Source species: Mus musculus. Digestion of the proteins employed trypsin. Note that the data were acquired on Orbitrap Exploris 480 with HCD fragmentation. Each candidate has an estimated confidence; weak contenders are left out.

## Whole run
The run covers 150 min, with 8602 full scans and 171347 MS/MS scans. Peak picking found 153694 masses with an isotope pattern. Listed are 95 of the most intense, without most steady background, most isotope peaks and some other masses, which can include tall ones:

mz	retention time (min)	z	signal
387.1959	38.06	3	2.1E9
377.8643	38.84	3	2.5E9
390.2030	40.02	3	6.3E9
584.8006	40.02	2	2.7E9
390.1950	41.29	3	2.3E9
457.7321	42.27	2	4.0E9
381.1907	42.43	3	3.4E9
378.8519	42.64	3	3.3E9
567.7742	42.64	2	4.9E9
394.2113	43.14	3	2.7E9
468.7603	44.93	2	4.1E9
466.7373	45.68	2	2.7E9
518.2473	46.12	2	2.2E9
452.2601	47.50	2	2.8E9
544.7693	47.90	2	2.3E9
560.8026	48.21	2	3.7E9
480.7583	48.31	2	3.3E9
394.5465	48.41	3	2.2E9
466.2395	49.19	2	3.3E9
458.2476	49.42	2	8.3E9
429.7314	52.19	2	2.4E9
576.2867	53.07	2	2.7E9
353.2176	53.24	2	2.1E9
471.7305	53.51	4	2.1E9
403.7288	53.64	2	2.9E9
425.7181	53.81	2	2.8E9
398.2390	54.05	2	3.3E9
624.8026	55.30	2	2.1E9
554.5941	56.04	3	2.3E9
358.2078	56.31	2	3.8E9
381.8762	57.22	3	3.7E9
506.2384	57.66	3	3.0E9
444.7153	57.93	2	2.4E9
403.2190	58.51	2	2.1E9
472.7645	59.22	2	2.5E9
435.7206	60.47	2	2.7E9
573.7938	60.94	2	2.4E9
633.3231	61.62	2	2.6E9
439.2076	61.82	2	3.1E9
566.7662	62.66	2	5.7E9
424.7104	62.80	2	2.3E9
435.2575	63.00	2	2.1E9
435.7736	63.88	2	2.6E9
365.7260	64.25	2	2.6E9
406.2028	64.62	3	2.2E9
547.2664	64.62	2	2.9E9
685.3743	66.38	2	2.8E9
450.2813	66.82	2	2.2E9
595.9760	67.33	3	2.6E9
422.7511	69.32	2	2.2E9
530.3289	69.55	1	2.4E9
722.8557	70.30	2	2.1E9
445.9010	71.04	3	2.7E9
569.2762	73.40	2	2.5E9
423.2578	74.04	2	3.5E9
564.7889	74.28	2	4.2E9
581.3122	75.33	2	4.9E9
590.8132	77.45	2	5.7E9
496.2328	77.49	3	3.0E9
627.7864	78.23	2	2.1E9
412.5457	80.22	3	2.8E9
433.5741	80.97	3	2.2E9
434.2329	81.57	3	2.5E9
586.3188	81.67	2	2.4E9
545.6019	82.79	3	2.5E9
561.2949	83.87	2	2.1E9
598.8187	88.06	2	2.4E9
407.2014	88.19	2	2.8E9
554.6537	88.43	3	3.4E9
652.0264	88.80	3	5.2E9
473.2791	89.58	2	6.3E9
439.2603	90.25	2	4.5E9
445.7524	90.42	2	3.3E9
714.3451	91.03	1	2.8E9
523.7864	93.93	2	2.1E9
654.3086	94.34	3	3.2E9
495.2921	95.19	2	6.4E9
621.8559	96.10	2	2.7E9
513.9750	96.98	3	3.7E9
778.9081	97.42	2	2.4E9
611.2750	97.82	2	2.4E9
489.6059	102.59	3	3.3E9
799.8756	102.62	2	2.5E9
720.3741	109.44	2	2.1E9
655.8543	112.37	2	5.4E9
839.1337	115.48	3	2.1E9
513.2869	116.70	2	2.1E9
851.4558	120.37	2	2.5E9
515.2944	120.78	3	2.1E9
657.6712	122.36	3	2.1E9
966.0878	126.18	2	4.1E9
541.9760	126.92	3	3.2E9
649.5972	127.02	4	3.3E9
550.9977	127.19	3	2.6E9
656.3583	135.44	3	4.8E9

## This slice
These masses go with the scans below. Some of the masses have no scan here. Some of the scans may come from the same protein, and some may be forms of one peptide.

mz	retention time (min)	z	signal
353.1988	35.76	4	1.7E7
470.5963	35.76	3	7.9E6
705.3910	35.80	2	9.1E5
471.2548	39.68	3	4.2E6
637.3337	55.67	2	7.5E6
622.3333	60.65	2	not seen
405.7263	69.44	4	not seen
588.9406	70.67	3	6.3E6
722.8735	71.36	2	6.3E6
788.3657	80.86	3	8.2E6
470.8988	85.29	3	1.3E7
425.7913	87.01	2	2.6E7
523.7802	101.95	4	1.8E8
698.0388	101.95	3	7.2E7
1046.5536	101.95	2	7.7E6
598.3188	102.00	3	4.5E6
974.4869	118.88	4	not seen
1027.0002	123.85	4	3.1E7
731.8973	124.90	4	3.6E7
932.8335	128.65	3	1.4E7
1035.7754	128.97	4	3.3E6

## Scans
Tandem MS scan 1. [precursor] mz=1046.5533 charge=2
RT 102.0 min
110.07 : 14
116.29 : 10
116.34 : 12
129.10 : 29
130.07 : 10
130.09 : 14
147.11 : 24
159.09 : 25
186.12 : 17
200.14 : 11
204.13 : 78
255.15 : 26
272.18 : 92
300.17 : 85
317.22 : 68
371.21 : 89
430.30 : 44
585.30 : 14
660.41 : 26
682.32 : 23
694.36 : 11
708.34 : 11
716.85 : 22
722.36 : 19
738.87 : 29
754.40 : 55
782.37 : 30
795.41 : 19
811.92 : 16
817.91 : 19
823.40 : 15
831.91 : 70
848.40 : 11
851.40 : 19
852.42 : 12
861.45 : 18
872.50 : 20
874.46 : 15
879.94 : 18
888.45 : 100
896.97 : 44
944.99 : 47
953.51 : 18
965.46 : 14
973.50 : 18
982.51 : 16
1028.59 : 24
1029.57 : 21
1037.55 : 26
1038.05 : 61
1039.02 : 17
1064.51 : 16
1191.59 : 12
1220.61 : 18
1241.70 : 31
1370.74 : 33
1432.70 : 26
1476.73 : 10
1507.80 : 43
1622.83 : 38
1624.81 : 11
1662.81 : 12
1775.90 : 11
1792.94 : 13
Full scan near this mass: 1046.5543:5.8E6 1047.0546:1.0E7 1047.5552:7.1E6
Likeliest peptide: WLAVDHENVRPDMVLLGK [0.99]
Interpreted peaks: immonium H (110.07); y1-H2O (129.10); y1-NH3 (130.09); y1 (147.11); immonium W (159.09); y2-H2O (186.12); y2 (204.13); a2 (272.18); b2 (300.17); y3 (317.22); b3 (371.21); y4 (430.30); b5 (585.30); y6 (660.41); a6 (694.36); b12-NH3++ (708.34); b12++ (716.85); b6 (722.36); y13++ (754.40); b13++ (782.37); y14++ (811.92); b14++ (831.91); b7 (851.40); y15++ (861.45); y8 (872.50); b15-NH3++ (879.94); b15++ (888.45); y16++ (896.97); b16++ (944.99); y17++ (953.51); b8 (965.46); b17++ (973.50); y9 (1028.59); p-H2O++ (1037.55); p-NH3++ (1038.05); b9 (1064.51); b10 (1220.61); y11 (1241.70); y12 (1370.74); b12 (1432.70); y13 (1507.80); y14 (1622.83); b14 (1662.81); b15 (1775.90); y16 (1792.94)

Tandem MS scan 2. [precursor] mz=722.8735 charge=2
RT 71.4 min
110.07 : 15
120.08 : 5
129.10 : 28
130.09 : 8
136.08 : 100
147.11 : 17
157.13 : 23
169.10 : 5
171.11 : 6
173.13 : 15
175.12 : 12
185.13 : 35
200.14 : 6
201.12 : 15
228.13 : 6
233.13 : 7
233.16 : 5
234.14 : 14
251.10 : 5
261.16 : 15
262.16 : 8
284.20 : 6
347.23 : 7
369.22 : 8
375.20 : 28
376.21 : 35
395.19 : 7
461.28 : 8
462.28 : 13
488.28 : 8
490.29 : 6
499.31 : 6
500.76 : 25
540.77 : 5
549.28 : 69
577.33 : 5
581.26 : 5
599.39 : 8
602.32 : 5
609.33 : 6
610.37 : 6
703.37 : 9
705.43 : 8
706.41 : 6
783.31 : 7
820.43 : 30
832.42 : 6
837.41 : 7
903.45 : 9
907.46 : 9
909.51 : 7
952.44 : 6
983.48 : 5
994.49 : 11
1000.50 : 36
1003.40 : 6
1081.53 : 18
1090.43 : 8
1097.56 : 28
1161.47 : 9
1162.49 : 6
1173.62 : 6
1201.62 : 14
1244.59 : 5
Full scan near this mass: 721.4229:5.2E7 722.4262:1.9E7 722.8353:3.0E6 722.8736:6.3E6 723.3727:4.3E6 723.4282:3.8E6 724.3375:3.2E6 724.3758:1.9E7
Likeliest peptide: ALYPPAESQLNNK [0.99]
Interpreted peaks: y1-H2O (129.10); y1-NH3 (130.09); immonium Y (136.08); y1 (147.11); a2 (157.13); int. PA (169.10); b2 (185.13); int. LN-CO (200.14); int. LN (228.13); y2 (261.16); y3 (375.20); int. PPAE (395.19); y4 (488.28); y9++ (500.76); y10-NH3++ (540.77); y10++ (549.28); y6 (703.37); y7 (832.42); y8 (903.45); y9-NH3 (983.48); y9 (1000.50); y10 (1097.56)
Likely also present: SLYSSSPGGAYVTR, 2+, precursor 722.86. Ions: y1 (175.12); b2 (201.12); y5 (609.33); y8 (820.43); y9 (907.46); y10 (994.49); y11 (1081.53); y12 (1244.59)

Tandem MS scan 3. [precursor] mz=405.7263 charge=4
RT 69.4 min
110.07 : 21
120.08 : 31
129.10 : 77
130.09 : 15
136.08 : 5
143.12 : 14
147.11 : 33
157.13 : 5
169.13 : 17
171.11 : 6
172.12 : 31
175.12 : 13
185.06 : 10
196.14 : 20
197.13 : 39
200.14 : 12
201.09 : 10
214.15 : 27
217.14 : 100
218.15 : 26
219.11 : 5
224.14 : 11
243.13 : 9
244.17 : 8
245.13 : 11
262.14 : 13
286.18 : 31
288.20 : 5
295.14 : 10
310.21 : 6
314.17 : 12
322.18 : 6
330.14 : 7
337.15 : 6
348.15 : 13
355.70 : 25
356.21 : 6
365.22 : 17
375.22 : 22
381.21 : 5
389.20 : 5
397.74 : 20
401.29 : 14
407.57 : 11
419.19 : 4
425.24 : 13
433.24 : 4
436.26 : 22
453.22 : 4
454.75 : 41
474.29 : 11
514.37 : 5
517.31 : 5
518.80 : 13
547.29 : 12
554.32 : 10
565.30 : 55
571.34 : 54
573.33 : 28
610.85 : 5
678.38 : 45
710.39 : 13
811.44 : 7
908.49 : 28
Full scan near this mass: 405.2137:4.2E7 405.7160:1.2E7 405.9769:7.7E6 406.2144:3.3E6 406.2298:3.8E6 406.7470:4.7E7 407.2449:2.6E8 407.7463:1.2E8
Likeliest peptide: DNGLLAKPTHGDIIR [0.99]
Interpreted peaks: immonium H (110.07); y1 (175.12); y2 (288.20); y6++ (355.70); y3 (401.29); y11+++ (407.57); y8++ (454.75); y9++ (518.80); y10++ (554.32); y5 (573.33); y11++ (610.85); y6 (710.39); y7 (811.44); y8 (908.49)

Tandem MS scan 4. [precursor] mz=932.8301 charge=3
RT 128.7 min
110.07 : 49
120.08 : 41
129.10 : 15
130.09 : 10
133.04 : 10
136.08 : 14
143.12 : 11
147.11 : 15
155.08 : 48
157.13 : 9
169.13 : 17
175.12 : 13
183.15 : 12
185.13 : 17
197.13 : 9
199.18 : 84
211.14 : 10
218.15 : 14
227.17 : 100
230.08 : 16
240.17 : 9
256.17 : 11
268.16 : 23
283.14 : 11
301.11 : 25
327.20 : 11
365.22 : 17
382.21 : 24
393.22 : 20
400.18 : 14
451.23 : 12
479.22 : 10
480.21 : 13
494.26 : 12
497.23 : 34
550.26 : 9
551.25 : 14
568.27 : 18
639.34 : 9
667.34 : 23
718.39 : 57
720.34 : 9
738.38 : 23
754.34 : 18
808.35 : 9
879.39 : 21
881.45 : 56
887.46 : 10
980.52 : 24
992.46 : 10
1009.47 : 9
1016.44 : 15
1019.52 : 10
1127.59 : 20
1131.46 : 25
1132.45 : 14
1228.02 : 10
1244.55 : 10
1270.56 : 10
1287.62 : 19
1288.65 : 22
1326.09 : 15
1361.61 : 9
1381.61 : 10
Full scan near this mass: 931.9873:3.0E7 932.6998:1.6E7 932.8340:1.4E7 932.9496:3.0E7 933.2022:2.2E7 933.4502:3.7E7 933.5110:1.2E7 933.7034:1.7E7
Likeliest peptide: IAIAALEVLEEENLAENADKMGAILR [0.60]
Interpreted peaks: a2 (157.13); y1 (175.12); b2 (185.13); y12 (1288.65)
Likely also present: ILIPGINDAVAPVTDEEHALYDHIDFDMEEFAK, 4+, precursor 932.70. Ions: y1 (147.11); y2 (218.15); b2 (227.17); y4 (494.26); y6 (754.34); y8 (1016.44); y9 (1131.46); y10 (1244.55); y11 (1381.61)

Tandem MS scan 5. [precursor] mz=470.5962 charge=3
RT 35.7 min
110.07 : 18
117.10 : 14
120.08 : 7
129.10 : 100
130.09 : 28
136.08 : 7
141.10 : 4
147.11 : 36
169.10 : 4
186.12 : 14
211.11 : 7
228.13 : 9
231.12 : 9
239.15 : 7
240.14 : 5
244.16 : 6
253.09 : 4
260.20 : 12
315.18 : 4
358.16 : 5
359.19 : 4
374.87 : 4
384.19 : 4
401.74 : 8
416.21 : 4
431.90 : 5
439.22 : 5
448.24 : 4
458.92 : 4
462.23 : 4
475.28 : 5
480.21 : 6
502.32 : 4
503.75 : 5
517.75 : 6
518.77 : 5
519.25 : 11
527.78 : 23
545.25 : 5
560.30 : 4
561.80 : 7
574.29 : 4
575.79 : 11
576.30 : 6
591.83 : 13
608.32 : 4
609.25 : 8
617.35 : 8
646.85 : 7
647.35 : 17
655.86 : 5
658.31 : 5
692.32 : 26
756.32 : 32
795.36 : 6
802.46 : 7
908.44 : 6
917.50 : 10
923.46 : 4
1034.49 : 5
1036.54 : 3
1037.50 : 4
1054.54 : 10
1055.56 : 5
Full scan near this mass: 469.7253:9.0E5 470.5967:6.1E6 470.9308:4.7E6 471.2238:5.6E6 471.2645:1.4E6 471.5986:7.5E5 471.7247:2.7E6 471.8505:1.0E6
Likeliest peptide: VQKHDGKDEIIK [0.99]
Interpreted peaks: immonium H (110.07); y1-H2O (129.10); y1-NH3 (130.09); y1 (147.11); int. GK (186.12); b2-NH3 (211.11); b2 (228.13); int. HD (253.09); y2 (260.20); int. DEI (358.16); y7++ (401.74); b4-H2O (475.28); y4 (502.32); y9-H2O++ (518.77); b9++ (519.25); y9++ (527.78); b10++ (575.79); y10++ (591.83); b5 (608.32); y5 (617.35); y11-H2O++ (646.85); y11-NH3++ (647.35); y11++ (655.86); y7 (802.46); y8 (917.50); y9-H2O (1036.54); b9 (1037.50); y9 (1054.54)

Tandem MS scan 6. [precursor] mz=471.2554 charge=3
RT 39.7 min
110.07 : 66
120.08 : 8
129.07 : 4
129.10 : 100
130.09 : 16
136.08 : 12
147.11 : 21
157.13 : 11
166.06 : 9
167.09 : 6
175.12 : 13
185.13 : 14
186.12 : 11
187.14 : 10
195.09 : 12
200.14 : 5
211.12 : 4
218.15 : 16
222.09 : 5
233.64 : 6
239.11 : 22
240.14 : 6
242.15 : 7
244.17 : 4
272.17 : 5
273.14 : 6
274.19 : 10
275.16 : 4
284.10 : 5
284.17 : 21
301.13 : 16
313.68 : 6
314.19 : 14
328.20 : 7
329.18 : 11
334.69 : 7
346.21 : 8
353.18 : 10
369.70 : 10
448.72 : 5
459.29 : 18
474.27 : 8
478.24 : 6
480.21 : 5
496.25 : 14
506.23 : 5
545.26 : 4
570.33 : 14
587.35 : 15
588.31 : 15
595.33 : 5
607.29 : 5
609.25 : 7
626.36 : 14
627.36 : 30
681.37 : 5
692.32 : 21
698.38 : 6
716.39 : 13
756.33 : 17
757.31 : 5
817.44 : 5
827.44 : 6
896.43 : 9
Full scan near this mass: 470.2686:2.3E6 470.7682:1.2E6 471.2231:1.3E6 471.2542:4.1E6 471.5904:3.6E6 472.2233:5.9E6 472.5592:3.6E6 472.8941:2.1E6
Likeliest peptide: THKEVTEQLQAK [0.99]
Interpreted peaks: immonium H (110.07); y1-H2O (129.10); y1-NH3 (130.09); y1 (147.11); y2-H2O (200.14); a2 (211.12); y2 (218.15); b2 (239.11); y3-H2O (328.20); y3-NH3 (329.18); y3 (346.21); y4 (459.29); b4-H2O (478.24); b4 (496.25); y5-NH3 (570.33); y5 (587.35); b5 (595.33); y6-H2O (698.38); y6 (716.39); y7 (817.44)

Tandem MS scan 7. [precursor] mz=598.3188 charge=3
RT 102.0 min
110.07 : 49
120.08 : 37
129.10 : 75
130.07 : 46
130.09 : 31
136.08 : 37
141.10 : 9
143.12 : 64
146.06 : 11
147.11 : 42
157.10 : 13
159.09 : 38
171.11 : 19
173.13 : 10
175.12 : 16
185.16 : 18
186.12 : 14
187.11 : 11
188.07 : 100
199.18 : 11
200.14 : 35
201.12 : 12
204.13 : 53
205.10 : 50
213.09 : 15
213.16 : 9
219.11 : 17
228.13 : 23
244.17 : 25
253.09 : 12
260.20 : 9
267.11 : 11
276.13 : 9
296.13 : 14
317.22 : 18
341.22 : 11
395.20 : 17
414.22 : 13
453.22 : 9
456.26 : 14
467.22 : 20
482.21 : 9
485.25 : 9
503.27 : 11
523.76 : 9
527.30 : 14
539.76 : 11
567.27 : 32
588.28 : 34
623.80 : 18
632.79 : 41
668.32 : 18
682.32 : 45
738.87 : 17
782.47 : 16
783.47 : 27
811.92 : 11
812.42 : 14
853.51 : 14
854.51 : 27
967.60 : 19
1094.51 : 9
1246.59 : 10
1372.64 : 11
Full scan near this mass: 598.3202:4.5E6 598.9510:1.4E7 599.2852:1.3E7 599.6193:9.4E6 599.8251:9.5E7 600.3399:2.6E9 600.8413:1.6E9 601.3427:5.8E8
Compared with scan 1, the neutral mass is about 299.16 Da lighter. Recurring here: that scan's y1, y2, y3 and y14++. Shifted by that mass, divided by the ion's charge: that scan's b12++ to 567.27 (b10++ here), b13++ to 632.79 (b11++ here), b14++ to 682.32 (b12++ here), b15++ to 738.87 (b13++ here).
Likeliest peptide: AVDHENVRPDMVLLGK [0.90]
Interpreted peaks: immonium H (110.07); y1-H2O (129.10); y1-NH3 (130.09); a2 (143.12); y1 (147.11); b2 (171.11); y2-H2O (186.12); y2-NH3 (187.11); y2 (204.13); y3 (317.22); y13+++ (503.27); b10++ (567.27); b11++ (632.79); b12++ (682.32); b13++ (738.87); y14++ (811.92); y14++ isotope (812.42)

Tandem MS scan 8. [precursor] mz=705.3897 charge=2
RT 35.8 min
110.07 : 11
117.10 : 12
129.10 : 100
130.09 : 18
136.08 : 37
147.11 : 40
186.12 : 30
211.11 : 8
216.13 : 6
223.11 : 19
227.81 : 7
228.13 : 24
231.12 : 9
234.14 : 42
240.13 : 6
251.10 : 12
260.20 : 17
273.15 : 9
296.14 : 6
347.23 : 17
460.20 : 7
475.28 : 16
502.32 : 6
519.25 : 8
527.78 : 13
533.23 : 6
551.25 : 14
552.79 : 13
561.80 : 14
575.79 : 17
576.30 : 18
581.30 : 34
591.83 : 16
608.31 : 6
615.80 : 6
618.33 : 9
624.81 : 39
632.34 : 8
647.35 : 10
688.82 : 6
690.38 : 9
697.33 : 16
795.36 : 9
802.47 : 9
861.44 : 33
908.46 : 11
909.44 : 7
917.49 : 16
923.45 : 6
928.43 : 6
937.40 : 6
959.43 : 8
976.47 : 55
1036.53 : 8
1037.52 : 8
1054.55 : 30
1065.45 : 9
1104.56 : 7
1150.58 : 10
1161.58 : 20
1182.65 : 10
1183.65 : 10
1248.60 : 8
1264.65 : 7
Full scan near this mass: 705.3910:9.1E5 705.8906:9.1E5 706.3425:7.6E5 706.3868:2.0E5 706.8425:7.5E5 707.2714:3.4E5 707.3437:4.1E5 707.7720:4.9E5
The same neutral mass as scan 5, in a different charge state and at about the same time. The peaks in common include scan 5's y1, y2, y4, y7, y8, y9, y9++ and y10++.
Likeliest peptide: VQKHDGKDEIIK [0.99]
Interpreted peaks: immonium H (110.07); y1-H2O (129.10); y1-NH3 (130.09); y1 (147.11); b2-NH3 (211.11); b2 (228.13); y2 (260.20); b4-H2O (475.28); y4 (502.32); b9++ (519.25); y9++ (527.78); b10++ (575.79); y10++ (591.83); b5 (608.31); b11++ (632.34); y11-NH3++ (647.35); y7 (802.47); b8 (908.46); y8 (917.49); y9-H2O (1036.53); b9 (1037.52); y9 (1054.55); b10 (1150.58); y10 (1182.65); y10 isotope (1183.65)
Likely also present: YSGKDGNNTQLSK, 2+, precursor 706.34. Ions: y2 (234.14); b2 (251.10); y3 (347.23); b5 (551.25); y6 (690.38); y8 (861.44); b9 (937.40); y9 (976.47); b10 (1065.45); y10 (1104.56)

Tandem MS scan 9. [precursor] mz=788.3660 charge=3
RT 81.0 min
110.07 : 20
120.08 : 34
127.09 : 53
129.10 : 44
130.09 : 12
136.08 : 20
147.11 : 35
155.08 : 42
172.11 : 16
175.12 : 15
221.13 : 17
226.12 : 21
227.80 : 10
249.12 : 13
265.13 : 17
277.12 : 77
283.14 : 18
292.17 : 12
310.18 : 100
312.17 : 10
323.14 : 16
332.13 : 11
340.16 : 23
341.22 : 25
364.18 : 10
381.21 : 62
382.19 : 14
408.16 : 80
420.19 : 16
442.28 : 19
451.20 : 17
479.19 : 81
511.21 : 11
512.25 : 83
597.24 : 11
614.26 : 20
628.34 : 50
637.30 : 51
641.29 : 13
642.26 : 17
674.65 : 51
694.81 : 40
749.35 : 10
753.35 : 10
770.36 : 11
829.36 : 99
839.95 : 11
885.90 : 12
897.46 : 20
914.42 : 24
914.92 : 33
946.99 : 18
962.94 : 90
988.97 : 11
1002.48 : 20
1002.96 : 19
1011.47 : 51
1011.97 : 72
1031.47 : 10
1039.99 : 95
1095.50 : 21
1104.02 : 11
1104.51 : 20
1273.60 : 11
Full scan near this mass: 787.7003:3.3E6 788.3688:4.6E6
Likeliest peptide: GPQGPPGLPGDDGMRGEDGEIGPR with an M+2 precursor [0.99]
Interpreted peaks: a2 (127.09); b2 (155.08); y1 (175.12); int. PQ (226.12); b3-H2O (265.13); b3 (283.14); y3-NH3 (312.17); b4-NH3 (323.14); b4 (340.16); b5-NH3 (420.19); y4 (442.28); y6 (628.34); y12++ (637.30); y13++ (694.81); y16++ (829.36); y17++ (885.90); y18++ (914.42); y18++ isotope (914.92); y19++ (962.94); y20-NH3++ (1002.96); y20++ (1011.47); y20++ isotope (1011.97); y21-NH3++ (1031.47); y21++ (1039.99); y22-NH3++ (1095.50); y22++ (1104.02); y22++ isotope (1104.51); y12 (1273.60)

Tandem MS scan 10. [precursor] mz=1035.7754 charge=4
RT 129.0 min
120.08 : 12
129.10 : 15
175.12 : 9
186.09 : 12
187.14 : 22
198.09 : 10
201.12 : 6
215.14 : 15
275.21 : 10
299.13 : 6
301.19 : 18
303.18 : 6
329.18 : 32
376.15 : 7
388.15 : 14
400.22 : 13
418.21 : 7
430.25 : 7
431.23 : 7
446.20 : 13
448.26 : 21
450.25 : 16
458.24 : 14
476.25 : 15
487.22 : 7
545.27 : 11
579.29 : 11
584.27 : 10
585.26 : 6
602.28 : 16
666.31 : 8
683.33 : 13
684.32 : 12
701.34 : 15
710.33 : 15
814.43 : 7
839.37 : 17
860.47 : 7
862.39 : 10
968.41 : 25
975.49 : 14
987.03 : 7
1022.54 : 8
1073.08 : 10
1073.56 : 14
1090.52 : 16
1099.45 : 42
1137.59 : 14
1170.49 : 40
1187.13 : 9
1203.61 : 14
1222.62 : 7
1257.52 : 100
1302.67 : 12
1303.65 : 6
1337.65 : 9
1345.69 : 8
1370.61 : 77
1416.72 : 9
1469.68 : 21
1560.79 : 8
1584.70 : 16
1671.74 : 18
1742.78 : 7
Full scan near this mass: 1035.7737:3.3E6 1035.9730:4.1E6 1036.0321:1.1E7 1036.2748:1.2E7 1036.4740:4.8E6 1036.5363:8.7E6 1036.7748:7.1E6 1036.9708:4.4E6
Likeliest peptide: GTGLFPSNFVTTDLSTEVETATVDKLNVIDDDVEEIKK [0.90]
Interpreted peaks: immonium F (120.08); y1-H2O (129.10); b3-H2O (198.09); y2 (275.21); int. PSN (299.13); a4 (301.19); b4 (329.18); int. FPSN (446.20); a5 (448.26); b5-H2O (458.24); b5 (476.25); int. PSNFV (545.27); y7 (860.47); y8 (975.49); y17++ (987.03); y18++ (1022.54); y19++ (1073.08); y9 (1090.52); y20++ (1137.59); y21++ (1187.13); y10 (1203.61); b12 (1222.62); y11 (1302.67); b13 (1337.65); y24++ (1345.69); y12 (1416.72); y28++ (1560.79)
Likely also present: TLNASDVLSAMEEMEFQR, 2+, precursor 1035.97. Ions: y1 (175.12); b2 (215.14); y2 (303.18); b4 (400.22); y3 (450.25); y4 (579.29); b6 (602.28); b7 (701.34); y5 (710.33); b8 (814.43); y6 (839.37); y7 (968.41); y8 (1099.45); y9 (1170.49); y10 (1257.52); y11 (1370.61); y12 (1469.68); y13 (1584.70); y14 (1671.74); y15 (1742.78)

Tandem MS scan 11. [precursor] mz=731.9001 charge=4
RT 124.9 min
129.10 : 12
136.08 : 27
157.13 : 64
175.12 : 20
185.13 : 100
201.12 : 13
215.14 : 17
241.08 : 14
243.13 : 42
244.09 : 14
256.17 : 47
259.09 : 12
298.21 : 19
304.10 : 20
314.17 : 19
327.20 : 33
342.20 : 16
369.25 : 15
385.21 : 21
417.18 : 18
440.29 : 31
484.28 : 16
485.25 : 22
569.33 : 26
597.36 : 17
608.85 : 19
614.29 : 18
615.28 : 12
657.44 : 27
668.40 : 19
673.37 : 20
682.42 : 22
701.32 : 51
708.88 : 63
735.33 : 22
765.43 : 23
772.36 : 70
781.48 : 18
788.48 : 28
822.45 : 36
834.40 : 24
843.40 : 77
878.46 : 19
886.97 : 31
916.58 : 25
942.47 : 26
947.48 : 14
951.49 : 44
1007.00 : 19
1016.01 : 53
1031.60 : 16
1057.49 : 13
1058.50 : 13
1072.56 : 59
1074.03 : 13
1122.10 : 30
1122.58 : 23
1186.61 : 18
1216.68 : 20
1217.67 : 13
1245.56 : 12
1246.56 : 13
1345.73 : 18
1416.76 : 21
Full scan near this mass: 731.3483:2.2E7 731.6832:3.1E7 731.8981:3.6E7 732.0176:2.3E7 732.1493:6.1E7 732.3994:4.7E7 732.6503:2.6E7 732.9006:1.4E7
Likeliest peptide: IAIAALEVLEEENLAENADKMGAILRK [0.99]
Interpreted peaks: y1-H2O (129.10); a2 (157.13); b2 (185.13); int. LE-CO (215.14); int. EE-H2O (241.08); int. LE (243.13); int. EN (244.09); int. AIA (256.17); int. EE (259.09); b3 (298.21); int. ALE (314.17); int. AIAA (327.20); int. LEV (342.20); b4 (369.25); int. AALE (385.21); b5 (440.29); y11++ (608.85); y6 (657.44); y12++ (673.37); b7 (682.42); y13++ (708.88); y14++ (765.43); b8 (781.48); y7 (788.48); y15++ (822.45); y16-NH3++ (878.46); y16++ (886.97); y8 (916.58); y17++ (951.49); y18-H2O++ (1007.00); y18++ (1016.01); y9 (1031.60); y19++ (1072.56); y20++ (1122.10); y21++ (1186.61); y11 (1216.68); y12 (1345.73); y13 (1416.76)
Likely also present: AGYTDQVVIGMDVAASEFYR, 3+, precursor 731.35. Ions: y1 (175.12); y3 (485.25); y4 (614.29); y5 (701.32); b7 (735.33); y6 (772.36); b8 (834.40); y7 (843.40); y8 (942.47); b9 (947.48); y9 (1057.49); y11 (1245.56)

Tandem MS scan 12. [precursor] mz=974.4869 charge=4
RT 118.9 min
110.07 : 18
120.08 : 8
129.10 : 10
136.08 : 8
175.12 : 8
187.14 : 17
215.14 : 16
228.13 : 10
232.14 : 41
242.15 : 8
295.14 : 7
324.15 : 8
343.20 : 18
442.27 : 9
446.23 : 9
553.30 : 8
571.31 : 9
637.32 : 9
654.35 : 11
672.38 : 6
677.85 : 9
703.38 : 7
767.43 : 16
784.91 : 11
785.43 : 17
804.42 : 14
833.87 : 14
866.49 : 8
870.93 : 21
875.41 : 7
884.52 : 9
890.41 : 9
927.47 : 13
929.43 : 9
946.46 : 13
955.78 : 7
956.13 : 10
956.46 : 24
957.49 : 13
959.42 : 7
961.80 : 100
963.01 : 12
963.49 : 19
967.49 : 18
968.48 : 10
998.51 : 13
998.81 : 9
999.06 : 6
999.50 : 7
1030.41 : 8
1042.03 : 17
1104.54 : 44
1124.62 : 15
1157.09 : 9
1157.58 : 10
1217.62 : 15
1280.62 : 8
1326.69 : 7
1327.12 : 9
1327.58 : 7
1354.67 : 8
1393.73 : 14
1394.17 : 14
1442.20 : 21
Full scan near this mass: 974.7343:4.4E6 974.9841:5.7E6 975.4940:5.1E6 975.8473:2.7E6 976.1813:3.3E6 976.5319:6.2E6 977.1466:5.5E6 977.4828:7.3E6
Likeliest peptide: TLQVETLVQPPESC(+57.02)TESAAIGDTLHIHYTGSLVDGR [0.99]
Interpreted peaks: immonium H (110.07); immonium Y (136.08); y1 (175.12); a2 (187.14); b2 (215.14); int. QV (228.13); y2 (232.14); int. LQ (242.15); int. PPE (324.15); b3 (343.20); b4 (442.27); y4 (446.23); b5-H2O (553.30); b5 (571.31); b6-H2O (654.35); y12++ (677.85); y7 (703.38); b7-H2O (767.43); y14++ (784.91); b7 (785.43); y8 (804.42); b8-H2O (866.49); y16++ (870.93); b8 (884.52); y17++ (927.47); y26+++ (929.43); y27+++ (961.80); y18++ (963.01); y9 (967.49); y19++ (998.51); y20++ (1042.03); y10 (1104.54); y22++ (1157.09); y11 (1217.62); y24++ (1280.62); y12 (1354.67); y27++ (1442.20)

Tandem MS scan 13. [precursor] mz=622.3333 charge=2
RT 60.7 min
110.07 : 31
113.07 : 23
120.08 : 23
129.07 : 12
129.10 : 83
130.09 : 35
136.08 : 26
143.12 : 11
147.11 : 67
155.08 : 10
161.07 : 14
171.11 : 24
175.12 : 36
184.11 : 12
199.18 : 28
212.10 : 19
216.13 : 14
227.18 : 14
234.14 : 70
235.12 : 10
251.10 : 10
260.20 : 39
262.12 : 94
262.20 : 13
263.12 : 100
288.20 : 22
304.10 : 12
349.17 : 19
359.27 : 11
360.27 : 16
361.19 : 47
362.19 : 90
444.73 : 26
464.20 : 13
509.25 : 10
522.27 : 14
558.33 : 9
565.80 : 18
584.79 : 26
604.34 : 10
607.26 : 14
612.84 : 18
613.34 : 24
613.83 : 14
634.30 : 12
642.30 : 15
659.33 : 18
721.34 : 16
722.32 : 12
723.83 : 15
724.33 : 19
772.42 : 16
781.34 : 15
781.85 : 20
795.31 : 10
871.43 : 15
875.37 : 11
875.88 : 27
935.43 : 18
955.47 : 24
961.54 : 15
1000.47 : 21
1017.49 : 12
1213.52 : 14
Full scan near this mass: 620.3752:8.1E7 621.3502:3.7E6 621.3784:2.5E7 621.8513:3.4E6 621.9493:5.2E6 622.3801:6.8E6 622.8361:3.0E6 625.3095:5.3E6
Likeliest peptide: LLEGEEERLR [0.85]
Interpreted peaks: y1 (175.12); a2 (199.18); b2 (227.18); y2 (288.20); y7++ (444.73); y8++ (509.25); y9++ (565.80); y7-NH3 (871.43); y8-NH3 (1000.47); y8 (1017.49)

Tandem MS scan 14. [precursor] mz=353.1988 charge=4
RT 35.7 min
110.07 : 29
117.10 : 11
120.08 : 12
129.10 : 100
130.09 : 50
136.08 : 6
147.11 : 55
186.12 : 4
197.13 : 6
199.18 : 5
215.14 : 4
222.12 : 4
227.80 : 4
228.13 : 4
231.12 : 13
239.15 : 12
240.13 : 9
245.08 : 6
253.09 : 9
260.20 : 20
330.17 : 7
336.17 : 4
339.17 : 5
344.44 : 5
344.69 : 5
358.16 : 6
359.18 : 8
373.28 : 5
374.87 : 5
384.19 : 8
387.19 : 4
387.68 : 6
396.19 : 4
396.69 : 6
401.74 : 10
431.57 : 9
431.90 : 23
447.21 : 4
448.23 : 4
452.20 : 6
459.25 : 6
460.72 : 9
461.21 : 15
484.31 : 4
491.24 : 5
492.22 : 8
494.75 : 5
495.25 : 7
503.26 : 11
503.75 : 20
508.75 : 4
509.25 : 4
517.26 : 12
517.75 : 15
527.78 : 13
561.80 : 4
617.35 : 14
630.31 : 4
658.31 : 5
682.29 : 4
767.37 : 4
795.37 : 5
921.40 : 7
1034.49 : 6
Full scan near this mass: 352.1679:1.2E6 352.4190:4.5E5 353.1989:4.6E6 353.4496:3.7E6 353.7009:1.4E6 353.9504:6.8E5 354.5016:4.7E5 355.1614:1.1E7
Same neutral mass as scan 5, at another charge and at about the same time. The peaks in common include that scan's b2, y1, y2, y5, y7++ and y9++.
Likeliest peptide: VQKHDGKDEIIK [0.99]
Interpreted peaks: immonium H (110.07); y1-H2O (129.10); y1-NH3 (130.09); y1 (147.11); b2 (228.13); y2 (260.20); y3 (373.28); y7++ (401.74); y8++ (459.25); y4-H2O (484.31); int. QKHD (509.25); y9++ (527.78); y5 (617.35)

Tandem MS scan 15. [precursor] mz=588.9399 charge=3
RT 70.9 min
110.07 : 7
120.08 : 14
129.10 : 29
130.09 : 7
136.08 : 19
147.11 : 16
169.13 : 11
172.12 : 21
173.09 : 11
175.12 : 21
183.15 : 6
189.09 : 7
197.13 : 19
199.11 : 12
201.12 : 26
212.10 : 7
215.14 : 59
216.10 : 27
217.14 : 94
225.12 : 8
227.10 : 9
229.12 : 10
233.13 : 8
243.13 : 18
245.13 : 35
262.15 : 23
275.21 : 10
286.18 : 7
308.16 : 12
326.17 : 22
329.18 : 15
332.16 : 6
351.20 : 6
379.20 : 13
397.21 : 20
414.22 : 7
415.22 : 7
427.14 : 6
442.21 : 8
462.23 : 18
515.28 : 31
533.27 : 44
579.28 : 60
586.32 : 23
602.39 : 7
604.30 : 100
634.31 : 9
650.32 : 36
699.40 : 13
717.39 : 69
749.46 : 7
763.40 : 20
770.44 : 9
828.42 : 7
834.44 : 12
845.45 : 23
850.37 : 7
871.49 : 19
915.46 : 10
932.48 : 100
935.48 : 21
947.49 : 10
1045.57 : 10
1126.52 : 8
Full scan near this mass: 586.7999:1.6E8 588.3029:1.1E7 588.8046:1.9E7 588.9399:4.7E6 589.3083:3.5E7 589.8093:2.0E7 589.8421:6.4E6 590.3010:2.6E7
Likeliest peptide: SEPEPVYIDEGKMDR [0.60]
Interpreted peaks: immonium Y (136.08); y1 (175.12); a2 (189.09); y10-H2O++ (604.30); y7 (850.37); b8 (915.46); y9 (1126.52)
Likely also present: EITALAPSTM(+15.99)K, 2+, precursor 589.31. Ions: y1 (147.11); b2 (243.13); b4 (415.22); y5 (579.28); y6 (650.32); y7 (763.40); y8 (834.44); y9 (935.48)

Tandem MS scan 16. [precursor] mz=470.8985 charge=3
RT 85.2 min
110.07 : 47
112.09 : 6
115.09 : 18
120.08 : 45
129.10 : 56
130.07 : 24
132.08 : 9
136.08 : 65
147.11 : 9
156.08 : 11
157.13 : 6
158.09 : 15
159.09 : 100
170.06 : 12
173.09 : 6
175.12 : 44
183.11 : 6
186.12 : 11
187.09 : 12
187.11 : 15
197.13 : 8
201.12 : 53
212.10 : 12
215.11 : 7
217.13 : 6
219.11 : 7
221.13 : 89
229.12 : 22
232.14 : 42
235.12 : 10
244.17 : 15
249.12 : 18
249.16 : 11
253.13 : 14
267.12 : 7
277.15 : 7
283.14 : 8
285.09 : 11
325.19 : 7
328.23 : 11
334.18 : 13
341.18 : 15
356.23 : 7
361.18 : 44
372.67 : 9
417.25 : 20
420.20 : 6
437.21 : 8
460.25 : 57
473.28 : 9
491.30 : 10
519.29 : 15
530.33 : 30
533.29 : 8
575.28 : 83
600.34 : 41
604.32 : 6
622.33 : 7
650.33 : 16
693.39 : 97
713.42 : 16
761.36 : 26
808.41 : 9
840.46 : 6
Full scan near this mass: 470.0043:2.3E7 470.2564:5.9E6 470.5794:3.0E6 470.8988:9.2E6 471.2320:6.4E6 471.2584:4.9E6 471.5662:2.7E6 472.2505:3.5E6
Likeliest peptide: GKGIYMWDVEGR [0.99]
Interpreted peaks: immonium R-NH3 (112.09); immonium Y (136.08); y1-NH3 (158.09); immonium W (159.09); y1 (175.12); b2 (186.12); y2-NH3 (215.11); y2 (232.14); a4 (328.23); int. GIY (334.18); b4 (356.23); y3 (361.18); y6-NH3++ (372.67); y4 (460.25); a5 (491.30); b5 (519.29); y5 (575.28); a6 (622.33); b6 (650.33); y6 (761.36)
Likely also present: TFYIIER, 2+, precursor 471.26. Ions: b2 (249.12); y3 (417.25); y4 (530.33); y5 (693.39); y6 (840.46)

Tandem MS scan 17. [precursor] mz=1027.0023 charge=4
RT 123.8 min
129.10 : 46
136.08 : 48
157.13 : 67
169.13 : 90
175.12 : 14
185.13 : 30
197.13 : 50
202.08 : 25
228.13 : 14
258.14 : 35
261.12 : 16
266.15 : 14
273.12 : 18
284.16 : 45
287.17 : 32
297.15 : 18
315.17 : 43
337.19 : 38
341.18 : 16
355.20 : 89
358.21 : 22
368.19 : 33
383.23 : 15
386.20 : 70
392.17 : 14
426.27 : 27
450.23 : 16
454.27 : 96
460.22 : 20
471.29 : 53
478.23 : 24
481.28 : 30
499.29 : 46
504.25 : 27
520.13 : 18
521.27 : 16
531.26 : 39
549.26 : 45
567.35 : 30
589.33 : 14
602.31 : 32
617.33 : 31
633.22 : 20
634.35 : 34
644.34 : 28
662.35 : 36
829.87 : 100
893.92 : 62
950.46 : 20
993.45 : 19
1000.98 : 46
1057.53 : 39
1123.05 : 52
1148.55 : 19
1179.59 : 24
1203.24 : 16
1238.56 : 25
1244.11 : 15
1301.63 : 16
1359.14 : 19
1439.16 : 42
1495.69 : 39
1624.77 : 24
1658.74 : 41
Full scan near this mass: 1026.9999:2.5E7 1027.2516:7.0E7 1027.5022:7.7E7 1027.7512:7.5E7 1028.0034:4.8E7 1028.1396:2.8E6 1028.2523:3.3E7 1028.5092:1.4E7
Likeliest peptide: ALSGGLYPVSAVLC(+57.02)DDEIMLTIKPGEHGSTYGGNPLGC(+57.02)R [0.99]
Interpreted peaks: immonium Y (136.08); a2 (157.13); int. PV-CO (169.13); y1 (175.12); b2 (185.13); int. PV (197.13); int. SGG (202.08); int. GGL (228.13); int. LSG (258.14); int. YP (261.12); int. PVS-H2O (266.15); int. PVS (284.16); int. LSGG (315.17); int. PVSA (355.20); a5 (358.21); b5-H2O (368.19); b5 (386.20); y3 (392.17); int. PVSAV (454.27); a6 (471.29); b6-H2O (481.28); b6 (499.29); int. C(+57.02)DDE (520.13); int. PVSAVL (567.35); y5 (602.31); a7 (634.35); b7-H2O (644.34); b7 (662.35); y16++ (829.87); y17++ (893.92); y18++ (950.46); y9 (993.45); y19++ (1000.98); y20++ (1057.53); y21++ (1123.05); y32+++ (1148.55); y22++ (1179.59); y12 (1238.56); y23++ (1244.11); y24++ (1301.63); y25++ (1359.14); y26++ (1439.16); y27++ (1495.69); y16 (1658.74)

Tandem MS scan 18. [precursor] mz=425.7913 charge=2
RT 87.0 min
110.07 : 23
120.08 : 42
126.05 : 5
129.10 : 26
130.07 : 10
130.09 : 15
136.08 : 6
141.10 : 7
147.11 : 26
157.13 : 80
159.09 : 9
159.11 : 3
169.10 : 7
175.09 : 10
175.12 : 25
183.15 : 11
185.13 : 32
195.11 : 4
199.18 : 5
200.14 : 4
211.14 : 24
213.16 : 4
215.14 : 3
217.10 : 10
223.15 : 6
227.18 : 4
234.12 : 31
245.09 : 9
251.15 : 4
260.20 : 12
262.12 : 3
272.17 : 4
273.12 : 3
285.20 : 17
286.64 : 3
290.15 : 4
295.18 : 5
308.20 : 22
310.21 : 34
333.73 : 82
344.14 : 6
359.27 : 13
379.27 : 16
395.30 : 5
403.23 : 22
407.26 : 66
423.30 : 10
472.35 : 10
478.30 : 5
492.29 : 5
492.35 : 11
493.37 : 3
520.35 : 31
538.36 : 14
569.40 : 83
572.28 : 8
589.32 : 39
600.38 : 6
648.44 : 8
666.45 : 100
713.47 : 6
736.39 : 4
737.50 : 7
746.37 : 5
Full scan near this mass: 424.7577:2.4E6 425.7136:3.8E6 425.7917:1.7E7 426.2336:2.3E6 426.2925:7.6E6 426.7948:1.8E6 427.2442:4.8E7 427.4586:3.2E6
Likeliest peptide: LAPPLVIK [0.99]
Interpreted peaks: y1-H2O (129.10); y1-NH3 (130.09); int. AP-CO (141.10); y1 (147.11); a2 (157.13); int. AP (169.10); int. PL-CO (183.15); b2 (185.13); int. PP (195.11); int. PL (211.14); int. LV (213.16); y2 (260.20); y5++ (285.20); int. PPL (308.20); int. PLV (310.21); y6++ (333.73); y3 (359.27); int. PPLV (407.26); int. PLVI (423.30); y4 (472.35); int. PPLVI (520.35); y5 (569.40); y6 (666.45)

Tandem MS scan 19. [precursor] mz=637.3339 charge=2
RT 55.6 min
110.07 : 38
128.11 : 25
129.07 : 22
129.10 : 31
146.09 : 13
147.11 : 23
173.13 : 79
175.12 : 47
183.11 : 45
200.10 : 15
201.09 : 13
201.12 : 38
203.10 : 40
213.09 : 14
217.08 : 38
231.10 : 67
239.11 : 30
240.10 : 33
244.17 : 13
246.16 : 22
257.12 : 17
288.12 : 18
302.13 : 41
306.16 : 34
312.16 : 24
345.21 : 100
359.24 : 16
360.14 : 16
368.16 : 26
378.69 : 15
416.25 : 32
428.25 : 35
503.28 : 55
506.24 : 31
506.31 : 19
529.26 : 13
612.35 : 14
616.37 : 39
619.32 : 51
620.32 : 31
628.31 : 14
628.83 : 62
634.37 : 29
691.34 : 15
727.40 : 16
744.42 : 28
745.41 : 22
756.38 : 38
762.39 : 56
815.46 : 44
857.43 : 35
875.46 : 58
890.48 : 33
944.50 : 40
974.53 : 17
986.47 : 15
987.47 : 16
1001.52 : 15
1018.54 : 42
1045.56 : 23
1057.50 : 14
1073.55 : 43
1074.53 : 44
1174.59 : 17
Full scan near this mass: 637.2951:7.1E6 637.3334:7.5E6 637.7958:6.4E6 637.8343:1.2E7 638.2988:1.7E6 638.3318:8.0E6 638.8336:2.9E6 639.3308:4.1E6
Likeliest peptide: VTEEAQISAPTK [0.99]
Interpreted peaks: y1-H2O (129.10); y1 (147.11); a2 (173.13); b2-H2O (183.11); b2 (201.12); b3-H2O (312.16); y3 (345.21); int. TEE (360.14); y4 (416.25); y5 (503.28); y6 (616.37); p-NH3++ (628.83); y7-NH3 (727.40); y7 (744.42); y8 (815.46); y9 (944.50); y10 (1073.55); y11 (1174.59)
Likely also present: TDAETHLAEMR, 2+, precursor 637.30. Ions: y1 (175.12); b2 (217.08); b3 (288.12); y2 (306.16); y4 (506.24); y5 (619.32); y6 (756.38); y7 (857.43); y8 (986.47); y9 (1057.50)

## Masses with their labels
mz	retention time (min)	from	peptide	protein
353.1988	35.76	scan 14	VQKHDGKDEIIK	Cyfip1
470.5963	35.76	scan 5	VQKHDGKDEIIK	Cyfip1
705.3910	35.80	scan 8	VQKHDGKDEIIK	Cyfip1
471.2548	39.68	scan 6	THKEVTEQLQAK	Fam76a
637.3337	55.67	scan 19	VTEEAQISAPTK	Col11a1
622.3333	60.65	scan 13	LLEGEEERLR	-
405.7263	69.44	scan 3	DNGLLAKPTHGDIIR	Oat
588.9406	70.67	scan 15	SEPEPVYIDEGKMDR (uncertain)	Stam2, if the peptide is right
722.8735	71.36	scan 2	ALYPPAESQLNNK	Stam2
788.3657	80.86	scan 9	GPQGPPGLPGDDGMRGEDGEIGPR with an M+2 precursor	Col11a1
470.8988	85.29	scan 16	GKGIYMWDVEGR	Oat
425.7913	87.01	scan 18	LAPPLVIK	Oat
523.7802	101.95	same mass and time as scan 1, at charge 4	WLAVDHENVRPDMVLLGK	Oat
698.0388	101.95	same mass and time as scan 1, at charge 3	WLAVDHENVRPDMVLLGK	Oat
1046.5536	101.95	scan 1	WLAVDHENVRPDMVLLGK	Oat
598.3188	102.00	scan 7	AVDHENVRPDMVLLGK	Oat
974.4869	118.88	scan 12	TLQVETLVQPPESC(+57.02)TESAAIGDTLHIHYTGSLVDGR	Fkbp11
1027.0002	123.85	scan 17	ALSGGLYPVSAVLC(+57.02)DDEIMLTIKPGEHGSTYGGNPLGC(+57.02)R	Oat
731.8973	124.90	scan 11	IAIAALEVLEEENLAENADKMGAILRK	Oat
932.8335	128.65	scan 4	IAIAALEVLEEENLAENADKMGAILR (uncertain)	Oat, if the peptide is right
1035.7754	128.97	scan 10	GTGLFPSNFVTTDLSTEVETATVDKLNVIDDDVEEIKK	Stam2

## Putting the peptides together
- Scans 1, 3, 7, 11, 16, 17 and 18: 7 peptides of Ornithine aminotransferase, mitochondrial (Oat, P29758). These scans cover residues 65-76, 275-358 and 399-421 of its 439 residues. Scan 4 may belong here too.
- Scans 2 and 10: 2 peptides of Signal transducing adapter molecule 2 (Stam2, O88811). These scans cover residues 190-202 and 247-284 of its 523 residues. Scan 15 may belong here too.
- Scans 9 and 19: 2 peptides of Collagen alpha-1(XI) chain (Col11a1, Q61245). These scans cover residues 75-86 and 617-640 of its 1804 residues.